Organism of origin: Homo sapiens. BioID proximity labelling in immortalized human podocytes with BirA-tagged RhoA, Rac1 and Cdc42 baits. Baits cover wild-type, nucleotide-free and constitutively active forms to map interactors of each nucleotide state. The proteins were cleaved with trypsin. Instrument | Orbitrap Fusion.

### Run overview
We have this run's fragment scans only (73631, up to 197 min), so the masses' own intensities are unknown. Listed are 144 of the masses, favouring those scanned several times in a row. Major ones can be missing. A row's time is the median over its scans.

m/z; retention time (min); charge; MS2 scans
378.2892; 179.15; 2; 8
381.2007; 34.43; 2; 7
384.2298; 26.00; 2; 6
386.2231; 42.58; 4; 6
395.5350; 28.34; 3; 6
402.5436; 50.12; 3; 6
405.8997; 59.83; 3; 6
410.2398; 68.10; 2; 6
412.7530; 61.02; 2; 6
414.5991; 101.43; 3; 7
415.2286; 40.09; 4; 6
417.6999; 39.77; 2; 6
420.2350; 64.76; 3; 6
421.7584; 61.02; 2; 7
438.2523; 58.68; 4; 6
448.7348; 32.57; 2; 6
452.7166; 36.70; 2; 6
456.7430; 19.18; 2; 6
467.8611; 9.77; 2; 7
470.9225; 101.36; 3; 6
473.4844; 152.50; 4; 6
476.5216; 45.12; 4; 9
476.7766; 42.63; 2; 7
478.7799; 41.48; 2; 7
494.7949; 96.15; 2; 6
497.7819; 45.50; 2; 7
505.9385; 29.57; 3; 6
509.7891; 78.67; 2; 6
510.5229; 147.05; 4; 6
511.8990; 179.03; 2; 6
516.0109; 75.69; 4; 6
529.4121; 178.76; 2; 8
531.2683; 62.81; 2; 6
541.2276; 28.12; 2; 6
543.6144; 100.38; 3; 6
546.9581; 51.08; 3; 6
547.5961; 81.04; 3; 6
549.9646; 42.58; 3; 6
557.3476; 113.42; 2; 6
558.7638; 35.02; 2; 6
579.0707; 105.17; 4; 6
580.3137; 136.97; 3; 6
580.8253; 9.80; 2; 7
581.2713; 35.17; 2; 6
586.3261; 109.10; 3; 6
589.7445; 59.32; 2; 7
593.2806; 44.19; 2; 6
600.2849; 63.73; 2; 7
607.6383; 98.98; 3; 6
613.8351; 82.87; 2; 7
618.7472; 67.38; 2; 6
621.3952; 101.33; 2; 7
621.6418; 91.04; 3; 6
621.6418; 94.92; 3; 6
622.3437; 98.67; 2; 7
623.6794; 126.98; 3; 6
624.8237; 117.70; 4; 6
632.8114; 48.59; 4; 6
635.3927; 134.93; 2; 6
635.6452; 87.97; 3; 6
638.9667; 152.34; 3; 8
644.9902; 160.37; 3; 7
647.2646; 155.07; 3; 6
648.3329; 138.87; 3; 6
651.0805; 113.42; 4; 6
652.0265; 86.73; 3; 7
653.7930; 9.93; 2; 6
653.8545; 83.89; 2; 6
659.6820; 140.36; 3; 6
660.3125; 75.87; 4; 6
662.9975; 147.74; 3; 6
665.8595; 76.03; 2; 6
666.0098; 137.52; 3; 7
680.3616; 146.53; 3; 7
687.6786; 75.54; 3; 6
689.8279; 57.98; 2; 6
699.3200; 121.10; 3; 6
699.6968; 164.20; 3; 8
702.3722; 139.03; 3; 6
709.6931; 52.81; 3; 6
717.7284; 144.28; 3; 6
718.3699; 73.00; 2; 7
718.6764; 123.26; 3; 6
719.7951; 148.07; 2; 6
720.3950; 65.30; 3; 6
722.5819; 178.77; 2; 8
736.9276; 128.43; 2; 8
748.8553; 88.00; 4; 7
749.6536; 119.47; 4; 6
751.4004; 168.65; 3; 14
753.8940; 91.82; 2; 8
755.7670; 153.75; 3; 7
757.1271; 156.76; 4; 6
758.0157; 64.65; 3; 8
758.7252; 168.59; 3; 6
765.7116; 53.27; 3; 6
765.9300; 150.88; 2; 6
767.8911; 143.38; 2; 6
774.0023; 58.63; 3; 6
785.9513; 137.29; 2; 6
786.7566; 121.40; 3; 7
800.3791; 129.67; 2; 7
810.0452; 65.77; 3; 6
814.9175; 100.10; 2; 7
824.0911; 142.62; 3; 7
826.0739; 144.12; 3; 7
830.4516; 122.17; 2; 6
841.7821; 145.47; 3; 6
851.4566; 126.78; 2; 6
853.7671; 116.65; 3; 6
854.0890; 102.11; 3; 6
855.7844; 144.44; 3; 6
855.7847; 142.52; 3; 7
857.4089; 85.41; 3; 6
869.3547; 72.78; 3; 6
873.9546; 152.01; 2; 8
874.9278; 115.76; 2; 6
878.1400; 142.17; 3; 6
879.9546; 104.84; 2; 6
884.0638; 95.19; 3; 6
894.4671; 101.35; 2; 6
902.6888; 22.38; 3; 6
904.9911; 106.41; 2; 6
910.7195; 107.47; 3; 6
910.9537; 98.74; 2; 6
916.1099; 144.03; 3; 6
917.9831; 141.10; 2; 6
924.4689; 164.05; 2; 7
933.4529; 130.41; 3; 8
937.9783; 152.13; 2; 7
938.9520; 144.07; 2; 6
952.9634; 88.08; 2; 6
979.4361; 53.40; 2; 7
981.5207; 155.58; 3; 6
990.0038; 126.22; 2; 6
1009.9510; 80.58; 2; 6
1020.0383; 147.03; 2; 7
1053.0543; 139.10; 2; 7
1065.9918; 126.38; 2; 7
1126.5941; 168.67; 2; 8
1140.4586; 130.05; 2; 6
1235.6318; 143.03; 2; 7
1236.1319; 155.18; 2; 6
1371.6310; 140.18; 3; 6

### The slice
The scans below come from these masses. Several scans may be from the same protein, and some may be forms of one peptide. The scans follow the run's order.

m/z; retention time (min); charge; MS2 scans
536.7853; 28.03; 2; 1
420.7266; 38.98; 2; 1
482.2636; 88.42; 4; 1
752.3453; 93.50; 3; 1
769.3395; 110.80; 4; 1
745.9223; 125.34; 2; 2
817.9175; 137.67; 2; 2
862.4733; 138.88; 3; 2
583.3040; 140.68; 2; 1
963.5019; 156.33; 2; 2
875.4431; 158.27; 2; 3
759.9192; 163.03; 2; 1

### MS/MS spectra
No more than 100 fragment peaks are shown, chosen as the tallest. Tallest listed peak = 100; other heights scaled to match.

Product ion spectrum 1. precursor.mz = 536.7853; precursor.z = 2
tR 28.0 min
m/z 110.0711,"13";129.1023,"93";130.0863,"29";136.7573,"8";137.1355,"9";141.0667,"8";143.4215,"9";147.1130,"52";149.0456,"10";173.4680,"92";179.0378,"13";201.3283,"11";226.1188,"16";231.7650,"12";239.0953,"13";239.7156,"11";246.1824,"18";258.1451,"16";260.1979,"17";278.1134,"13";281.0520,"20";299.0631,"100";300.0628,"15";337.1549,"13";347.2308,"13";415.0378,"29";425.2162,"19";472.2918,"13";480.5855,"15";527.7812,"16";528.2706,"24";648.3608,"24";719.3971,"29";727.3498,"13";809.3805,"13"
Likeliest peptide: [Gln->pyro-Glu]-QNKAEATTVK
ID confidence: secure, 99%
Source protein: HMG domain-containing protein 4 (HMGXB4, Q9UGU5)
Fragment ions: y1-H2O = 129.1023, y1-NH3 = 130.0863, y1 = 147.1130, y2 = 246.1824, b3-NH3 = 337.1549, y3 = 347.2308, b4 = 425.2162, p-H2O++ = 527.7812, p-NH3++ = 528.2706, y6 = 648.3608, y7 = 719.3971, b8-H2O = 809.3805

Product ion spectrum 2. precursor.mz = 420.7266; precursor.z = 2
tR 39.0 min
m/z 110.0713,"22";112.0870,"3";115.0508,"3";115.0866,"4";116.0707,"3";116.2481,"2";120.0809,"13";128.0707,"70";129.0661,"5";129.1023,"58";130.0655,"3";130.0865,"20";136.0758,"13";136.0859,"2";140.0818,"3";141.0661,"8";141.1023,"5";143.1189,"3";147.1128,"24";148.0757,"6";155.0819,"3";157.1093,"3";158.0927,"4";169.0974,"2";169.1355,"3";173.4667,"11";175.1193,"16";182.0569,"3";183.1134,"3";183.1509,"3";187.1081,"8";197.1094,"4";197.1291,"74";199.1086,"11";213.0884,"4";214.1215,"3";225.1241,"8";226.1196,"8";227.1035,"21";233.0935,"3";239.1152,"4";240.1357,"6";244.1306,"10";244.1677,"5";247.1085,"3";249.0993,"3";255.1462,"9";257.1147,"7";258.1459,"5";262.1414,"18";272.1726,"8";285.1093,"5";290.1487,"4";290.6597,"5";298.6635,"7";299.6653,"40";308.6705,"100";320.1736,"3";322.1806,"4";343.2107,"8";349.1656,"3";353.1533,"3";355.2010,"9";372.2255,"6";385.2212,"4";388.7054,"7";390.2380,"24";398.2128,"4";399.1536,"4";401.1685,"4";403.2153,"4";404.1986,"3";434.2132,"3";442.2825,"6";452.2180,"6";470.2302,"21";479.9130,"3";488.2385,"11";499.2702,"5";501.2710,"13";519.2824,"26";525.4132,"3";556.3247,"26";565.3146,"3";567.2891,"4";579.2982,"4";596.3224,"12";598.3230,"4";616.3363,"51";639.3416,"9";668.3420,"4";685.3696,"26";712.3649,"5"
Likeliest peptide: [Gln->pyro-Glu]-QLPEKDK
ID confidence: favoured, 80%
Source protein: HMG domain-containing protein 4 (HMGXB4, Q9UGU5), if the peptide is right
Fragment ions: y1-H2O = 129.1023, y1-NH3 = 130.0865, y1 = 147.1128, a2 = 197.1291, int. PE-CO = 199.1086, b2 = 225.1241, int. PE = 227.1035, int. EK-H2O = 240.1357, y2-H2O = 244.1306, int. EK = 258.1459, y2 = 262.1414, y5-H2O++ = 299.6653, y5++ = 308.6705, b3 = 322.1806, int. PEK = 355.2010, y3-H2O = 372.2255, y3 = 390.2380, int. PEKD = 470.2302, y4-H2O = 501.2710, y4 = 519.2824, y5-H2O = 598.3230, y5 = 616.3363

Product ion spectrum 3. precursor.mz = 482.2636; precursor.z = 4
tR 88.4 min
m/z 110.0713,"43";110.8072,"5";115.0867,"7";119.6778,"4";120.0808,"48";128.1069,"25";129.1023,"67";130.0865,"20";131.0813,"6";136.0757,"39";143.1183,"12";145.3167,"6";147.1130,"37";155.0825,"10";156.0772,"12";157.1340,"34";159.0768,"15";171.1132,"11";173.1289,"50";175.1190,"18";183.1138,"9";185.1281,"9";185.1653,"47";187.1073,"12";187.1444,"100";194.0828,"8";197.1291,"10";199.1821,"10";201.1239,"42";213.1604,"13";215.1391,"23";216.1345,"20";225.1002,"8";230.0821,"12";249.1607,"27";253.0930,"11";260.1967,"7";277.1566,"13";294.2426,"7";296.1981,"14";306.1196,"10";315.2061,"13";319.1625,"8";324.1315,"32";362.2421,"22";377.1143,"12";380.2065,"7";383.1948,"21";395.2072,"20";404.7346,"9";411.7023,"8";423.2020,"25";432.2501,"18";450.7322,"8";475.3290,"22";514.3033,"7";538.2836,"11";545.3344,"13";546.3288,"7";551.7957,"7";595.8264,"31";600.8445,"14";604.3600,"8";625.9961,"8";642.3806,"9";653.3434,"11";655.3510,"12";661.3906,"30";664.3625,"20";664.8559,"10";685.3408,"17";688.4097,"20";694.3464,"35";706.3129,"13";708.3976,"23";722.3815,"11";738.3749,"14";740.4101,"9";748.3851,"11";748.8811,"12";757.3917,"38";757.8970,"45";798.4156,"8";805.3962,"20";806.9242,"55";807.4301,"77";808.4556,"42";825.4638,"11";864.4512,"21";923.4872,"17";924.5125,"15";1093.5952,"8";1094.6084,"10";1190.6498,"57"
Likeliest peptide: VTIVADHPGIDFGELSKK
ID confidence: secure, 99%
Source protein: HMG domain-containing protein 4 (HMGXB4, Q9UGU5)
Fragment ions: immonium H = 110.0713, immonium F = 120.0808, y1-H2O = 129.1023, y1-NH3 = 130.0865, y1 = 147.1130, a2 = 173.1289, b2-H2O = 183.1138, b2 = 201.1239, b3-H2O = 296.1981, int. ADH = 324.1315, y3 = 362.2421, int. PGID = 383.1948, y7++ = 404.7346, int. VADH = 423.2020, y4 = 475.3290, y15+++ = 538.2836, y11++ = 595.8264, y5 = 604.3600, y12-H2O++ = 655.3510, y6 = 661.3906, y12++ = 664.3625, y14-H2O++ = 748.3851, y14-NH3++ = 748.8811, y14++ = 757.3917, y14++ isotope = 757.8970, y15-NH3++ = 798.4156, y15++ = 806.9242, y15++ isotope = 807.4301, y7 = 808.4556, y8 = 923.4872, y10 = 1093.5952, y11 = 1190.6498

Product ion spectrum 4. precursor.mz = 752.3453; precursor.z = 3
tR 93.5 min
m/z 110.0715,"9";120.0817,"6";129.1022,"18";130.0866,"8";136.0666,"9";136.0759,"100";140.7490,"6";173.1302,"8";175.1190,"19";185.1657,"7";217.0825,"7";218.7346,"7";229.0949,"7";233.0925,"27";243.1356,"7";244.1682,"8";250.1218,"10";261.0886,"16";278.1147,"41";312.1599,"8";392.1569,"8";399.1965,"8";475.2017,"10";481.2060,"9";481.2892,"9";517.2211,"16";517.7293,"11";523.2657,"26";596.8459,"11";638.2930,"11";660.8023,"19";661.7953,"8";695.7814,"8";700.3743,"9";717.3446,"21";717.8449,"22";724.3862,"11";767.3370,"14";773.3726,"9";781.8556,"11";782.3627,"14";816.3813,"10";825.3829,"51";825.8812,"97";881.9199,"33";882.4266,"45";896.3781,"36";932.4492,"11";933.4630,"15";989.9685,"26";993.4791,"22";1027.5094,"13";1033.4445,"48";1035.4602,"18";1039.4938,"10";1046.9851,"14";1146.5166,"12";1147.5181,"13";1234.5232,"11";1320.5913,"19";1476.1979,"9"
Likeliest peptide: YNNTISELSSLHEEDSNFR
ID confidence: secure, 99%
Source protein: Immunoglobulin-like domain-containing receptor 2 (ILDR2, Q71H61)
Fragment ions: immonium H = 110.0715, immonium F = 120.0817, immonium Y = 136.0759, y1 = 175.1190, int. SE = 217.0825, int. NN = 229.0949, int. EL = 243.1356, a2 = 250.1218, b2-NH3 = 261.0886, b2 = 278.1147, b3 = 392.1569, b4-H2O = 475.2017, y8++ = 517.2211, y4 = 523.2657, y5 = 638.2930, y11++ = 660.8023, y12++ = 717.3446, y12++ isotope = 717.8449, y6 = 767.3370, y13++ = 781.8556, y13++ isotope = 782.3627, y14-H2O++ = 816.3813, y14++ = 825.3829, y14++ isotope = 825.8812, y15++ = 881.9199, y15++ isotope = 882.4266, y7 = 896.3781, y16++ = 932.4492, y8 = 1033.4445, y9 = 1146.5166, y9 isotope = 1147.5181, y11 = 1320.5913

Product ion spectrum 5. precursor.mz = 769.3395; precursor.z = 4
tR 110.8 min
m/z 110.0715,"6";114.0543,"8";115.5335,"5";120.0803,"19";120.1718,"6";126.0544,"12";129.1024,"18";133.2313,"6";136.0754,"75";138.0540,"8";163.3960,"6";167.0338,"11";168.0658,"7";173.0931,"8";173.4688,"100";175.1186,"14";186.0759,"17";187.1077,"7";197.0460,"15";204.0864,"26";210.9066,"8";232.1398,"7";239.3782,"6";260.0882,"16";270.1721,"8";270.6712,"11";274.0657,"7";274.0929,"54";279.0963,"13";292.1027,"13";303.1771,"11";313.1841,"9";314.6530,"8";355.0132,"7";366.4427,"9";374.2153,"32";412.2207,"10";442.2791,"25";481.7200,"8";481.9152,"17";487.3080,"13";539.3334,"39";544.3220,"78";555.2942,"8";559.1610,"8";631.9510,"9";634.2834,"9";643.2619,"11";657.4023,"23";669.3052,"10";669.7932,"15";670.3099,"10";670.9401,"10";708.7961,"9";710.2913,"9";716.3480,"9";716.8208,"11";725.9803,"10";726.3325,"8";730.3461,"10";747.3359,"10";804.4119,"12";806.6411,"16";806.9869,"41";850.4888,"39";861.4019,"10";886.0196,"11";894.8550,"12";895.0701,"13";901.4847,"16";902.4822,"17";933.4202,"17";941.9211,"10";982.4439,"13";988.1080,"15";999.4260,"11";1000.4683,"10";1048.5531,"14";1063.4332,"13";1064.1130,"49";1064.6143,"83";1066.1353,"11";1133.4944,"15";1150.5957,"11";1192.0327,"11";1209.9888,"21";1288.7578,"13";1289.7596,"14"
Likeliest peptide: [Acetyl]-AYDDSVKKEDC[Carboxymethyl]FDGDHTFEDIGLAAGR
ID confidence: secure, 99%
Source protein: HMG domain-containing protein 4 (HMGXB4, Q9UGU5)
Fragment ions: immonium H = 110.0715, b1 = 114.0543, immonium F = 120.0803, immonium Y = 136.0754, y1 = 175.1186, y2 = 232.1398, y3 = 303.1771, y4 = 374.2153, y5 = 487.3080, y6 = 544.3220, y7 = 657.4023, b20+++ = 806.6411, b15++ = 894.8550, y24+++ = 895.0701, y9 = 901.4847, y9 isotope = 902.4822, y25+++ = 933.4202, y10 = 1048.5531, y19++ = 1063.4332

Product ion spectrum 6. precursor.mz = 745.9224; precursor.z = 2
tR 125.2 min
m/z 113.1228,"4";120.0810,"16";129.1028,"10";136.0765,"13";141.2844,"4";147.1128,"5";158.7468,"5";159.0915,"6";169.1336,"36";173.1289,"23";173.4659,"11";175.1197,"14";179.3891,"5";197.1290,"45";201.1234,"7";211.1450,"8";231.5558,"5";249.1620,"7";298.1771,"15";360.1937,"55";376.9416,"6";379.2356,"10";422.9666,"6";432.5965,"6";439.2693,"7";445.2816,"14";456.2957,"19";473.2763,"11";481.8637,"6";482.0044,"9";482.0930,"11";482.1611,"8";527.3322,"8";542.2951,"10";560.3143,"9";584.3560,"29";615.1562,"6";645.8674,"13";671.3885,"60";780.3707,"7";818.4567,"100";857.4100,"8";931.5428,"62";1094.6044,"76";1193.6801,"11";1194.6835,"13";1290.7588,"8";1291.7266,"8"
Likeliest peptide: SLPVYIFSGAPLAR
ID confidence: secure, 99%
Source protein: SLIT and NTRK-like protein 4 (SLITRK4, Q8IW52)
Fragment ions: immonium F = 120.0810, immonium Y = 136.0765, int. PV-CO = 169.1336, a2 = 173.1289, y1 = 175.1197, int. PV = 197.1290, b2 = 201.1234, int. LP = 211.1450, b3 = 298.1771, int. PVY = 360.1937, b4-H2O = 379.2356, y4-NH3 = 439.2693, y4 = 456.2957, int. LPVY = 473.2763, y5 = 527.3322, b5-H2O = 542.2951, b5 = 560.3143, y6 = 584.3560, y12++ = 645.8674, y7 = 671.3885, y8 = 818.4567, y9 = 931.5428, y10 = 1094.6044, y11 = 1193.6801, y11 isotope = 1194.6835

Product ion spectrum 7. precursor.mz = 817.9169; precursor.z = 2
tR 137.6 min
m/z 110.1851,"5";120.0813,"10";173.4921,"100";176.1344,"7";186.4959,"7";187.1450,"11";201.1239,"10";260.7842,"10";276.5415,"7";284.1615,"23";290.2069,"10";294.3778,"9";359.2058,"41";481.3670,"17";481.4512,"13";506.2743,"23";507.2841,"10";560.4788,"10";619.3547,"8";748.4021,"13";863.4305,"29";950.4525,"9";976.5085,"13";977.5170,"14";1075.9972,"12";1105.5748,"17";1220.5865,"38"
Likeliest peptide: LSTIDELDELFPSR
ID confidence: secure, 99%
Source protein: SLIT and NTRK-like protein 4 (SLITRK4, Q8IW52)
Fragment ions: immonium F = 120.0813, b2 = 201.1239, b3-H2O = 284.1615, y3 = 359.2058, y4 = 506.2743, y5 = 619.3547, y6 = 748.4021, y7 = 863.4305, y8 = 976.5085, y8 isotope = 977.5170, y10 = 1220.5865

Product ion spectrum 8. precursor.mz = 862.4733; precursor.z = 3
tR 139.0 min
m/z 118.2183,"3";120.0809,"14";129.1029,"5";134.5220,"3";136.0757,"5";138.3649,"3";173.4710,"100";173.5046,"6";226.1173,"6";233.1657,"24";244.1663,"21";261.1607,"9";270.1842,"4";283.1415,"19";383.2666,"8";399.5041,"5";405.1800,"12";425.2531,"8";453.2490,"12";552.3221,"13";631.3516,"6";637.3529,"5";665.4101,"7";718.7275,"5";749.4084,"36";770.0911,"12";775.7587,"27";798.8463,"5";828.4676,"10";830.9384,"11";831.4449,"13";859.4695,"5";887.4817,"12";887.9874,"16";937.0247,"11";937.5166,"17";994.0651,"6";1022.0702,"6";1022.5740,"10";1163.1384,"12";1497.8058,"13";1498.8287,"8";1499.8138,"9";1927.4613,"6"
Likeliest peptide: FLPGQGLVLYPQIGDKLDIIC[Carboxymethyl]PK
ID confidence: probable, 90%
Source protein: Ephrin-B2 (EFNB2, P52799)
Fragment ions: immonium F = 120.0809, y1-H2O = 129.1029, immonium Y = 136.0757, a2 = 233.1657, y2 = 244.1663, b2 = 261.1607, int. GLV = 270.1842, int. PGQ = 283.1415, int. GLVL = 383.2666, y3 = 405.1800, int. PGQGL = 453.2490, y5 = 631.3516, y13++ = 749.4084, y21+++ = 775.7587, y14++ = 830.9384, y14++ isotope = 831.4449, y7 = 859.4695, y15++ = 887.4817, y15++ isotope = 887.9874, y16++ = 937.0247, y18++ = 1022.0702, y18++ isotope = 1022.5740, y21++ = 1163.1384, y13 = 1497.8058

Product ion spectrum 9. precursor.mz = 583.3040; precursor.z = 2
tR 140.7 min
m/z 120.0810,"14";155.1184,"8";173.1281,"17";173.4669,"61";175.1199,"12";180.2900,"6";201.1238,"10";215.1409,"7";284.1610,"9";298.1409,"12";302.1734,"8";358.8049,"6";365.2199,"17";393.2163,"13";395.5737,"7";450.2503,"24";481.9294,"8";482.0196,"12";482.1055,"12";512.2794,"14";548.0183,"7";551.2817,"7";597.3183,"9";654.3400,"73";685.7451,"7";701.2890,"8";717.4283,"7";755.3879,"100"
Likeliest peptide: [Gln->pyro-Glu]-QVSITGFFQR
ID confidence: secure, 99%
Source protein: DNA polymerase delta subunit 3 (POLD3, Q15054)
Fragment ions: immonium F = 120.0810, int. SI-CO = 173.1281, y1 = 175.1199, int. SI = 201.1238, int. IT = 215.1409, int. SIT-H2O = 284.1610, b3 = 298.1409, int. SIT = 302.1734, b4-H2O = 393.2163, y3 = 450.2503, b5 = 512.2794, b6-H2O = 551.2817, y4 = 597.3183, y5 = 654.3400, y6 = 755.3879

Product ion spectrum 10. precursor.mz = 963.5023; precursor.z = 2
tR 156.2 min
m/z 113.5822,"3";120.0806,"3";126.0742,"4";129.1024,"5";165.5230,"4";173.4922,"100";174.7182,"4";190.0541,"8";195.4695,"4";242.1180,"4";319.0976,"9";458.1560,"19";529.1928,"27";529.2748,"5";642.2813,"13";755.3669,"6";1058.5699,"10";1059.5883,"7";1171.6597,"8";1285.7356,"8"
Likeliest peptide: [Formyl]-DEQGALLLGHELQSFLK
ID confidence: uncertain, 40%
Source protein: HMG domain-containing protein 4 (HMGXB4, Q9UGU5), if the peptide is right
Fragment ions: immonium F = 120.0806, y1-H2O = 129.1024, b4 = 458.1560, b5 = 529.1928, b6 = 642.2813, b7 = 755.3669, y9 = 1058.5699, y10 = 1171.6597

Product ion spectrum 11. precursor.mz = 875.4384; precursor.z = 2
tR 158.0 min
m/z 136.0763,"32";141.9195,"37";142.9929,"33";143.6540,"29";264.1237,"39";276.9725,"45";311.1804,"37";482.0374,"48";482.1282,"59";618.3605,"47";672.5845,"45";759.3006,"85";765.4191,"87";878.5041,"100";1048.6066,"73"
Likeliest peptide: [Gln->pyro-Glu]-QFAEENGLLFLEASAK
ID confidence: probable, 90%
Source protein: Ras-related protein Rab-14 (RAB14, P61106)
Fragment ions: b7 = 759.3006, y7 = 765.4191, y8 = 878.5041, y10 = 1048.6066

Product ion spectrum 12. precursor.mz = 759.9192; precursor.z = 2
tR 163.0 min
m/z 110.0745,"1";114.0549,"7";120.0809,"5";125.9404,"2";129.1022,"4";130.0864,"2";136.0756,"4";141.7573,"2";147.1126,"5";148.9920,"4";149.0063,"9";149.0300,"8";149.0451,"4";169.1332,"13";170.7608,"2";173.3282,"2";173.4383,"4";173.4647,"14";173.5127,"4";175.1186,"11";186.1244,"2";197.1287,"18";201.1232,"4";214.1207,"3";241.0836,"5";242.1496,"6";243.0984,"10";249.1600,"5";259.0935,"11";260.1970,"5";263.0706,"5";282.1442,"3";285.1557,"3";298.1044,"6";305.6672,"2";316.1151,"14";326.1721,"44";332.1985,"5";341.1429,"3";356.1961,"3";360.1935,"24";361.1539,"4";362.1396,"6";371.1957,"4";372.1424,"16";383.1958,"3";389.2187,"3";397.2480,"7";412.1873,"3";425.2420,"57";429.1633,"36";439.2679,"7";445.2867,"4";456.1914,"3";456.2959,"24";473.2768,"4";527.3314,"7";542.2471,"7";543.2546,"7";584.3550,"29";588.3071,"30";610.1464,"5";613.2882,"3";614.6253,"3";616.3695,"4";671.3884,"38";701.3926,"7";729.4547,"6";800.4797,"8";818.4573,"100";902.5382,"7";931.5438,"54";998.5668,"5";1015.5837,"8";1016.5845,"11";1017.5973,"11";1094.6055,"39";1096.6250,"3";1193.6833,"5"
Relative to scan 6, the neutral mass is about 27.99 Da heavier. Shared peaks include scan 6's y4, y5, y6, y7, y8, y9, y10 and y11. Moved by the same mass: scan 6's b3 to 326.1721, b5 to 588.3071.
Likeliest peptide: [Formyl]-SLPVYIFSGAPLAR
ID confidence: probable, 90%
Source protein: SLIT and NTRK-like protein 4 (SLITRK4, Q8IW52)
Fragment ions: immonium F = 120.0809, immonium Y = 136.0756, int. PV-CO = 169.1332, y1 = 175.1186, int. PV = 197.1287, a2 = 201.1232, b3 = 326.1721, int. PVY = 360.1935, a4 = 397.2480, b4 = 425.2420, y4-NH3 = 439.2679, y4 = 456.2959, int. LPVY = 473.2768, y5 = 527.3314, y6 = 584.3550, b5 = 588.3071, y7 = 671.3884, b6 = 701.3926, y8 = 818.4573, y9 = 931.5438, y10 = 1094.6055, y11 = 1193.6833

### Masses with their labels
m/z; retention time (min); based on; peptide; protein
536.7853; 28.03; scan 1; [Gln->pyro-Glu]-QNKAEATTVK; HMGXB4
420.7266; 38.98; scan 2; [Gln->pyro-Glu]-QLPEKDK (uncertain); HMGXB4, if the peptide is right
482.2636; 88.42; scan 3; VTIVADHPGIDFGELSKK; HMGXB4
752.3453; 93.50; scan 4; YNNTISELSSLHEEDSNFR; ILDR2
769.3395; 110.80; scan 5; [Acetyl]-AYDDSVKKEDC[Carboxymethyl]FDGDHTFEDIGLAAGR; HMGXB4
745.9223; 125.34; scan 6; SLPVYIFSGAPLAR; SLITRK4
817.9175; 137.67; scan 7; LSTIDELDELFPSR; SLITRK4
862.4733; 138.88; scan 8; FLPGQGLVLYPQIGDKLDIIC[Carboxymethyl]PK; EFNB2
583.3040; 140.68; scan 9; [Gln->pyro-Glu]-QVSITGFFQR; POLD3
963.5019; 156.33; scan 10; [Formyl]-DEQGALLLGHELQSFLK (only a guess); HMGXB4, if the peptide is right
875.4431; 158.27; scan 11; [Gln->pyro-Glu]-QFAEENGLLFLEASAK; RAB14
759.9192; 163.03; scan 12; [Formyl]-SLPVYIFSGAPLAR; SLITRK4

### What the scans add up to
- Scans 1, 3 and 5: 3 peptides of HMG domain-containing protein 4 (HMGXB4, Q9UGU5). These scans cover residues 2-28, 423-440 and 467-476 of its 601 residues. Scans 2 and 10 may belong here too.
- Scans 6, 7 and 12: 2 peptides of SLIT and NTRK-like protein 4 (SLITRK4, Q8IW52). These scans cover residues 487-500 and 740-753 of its 837 residues.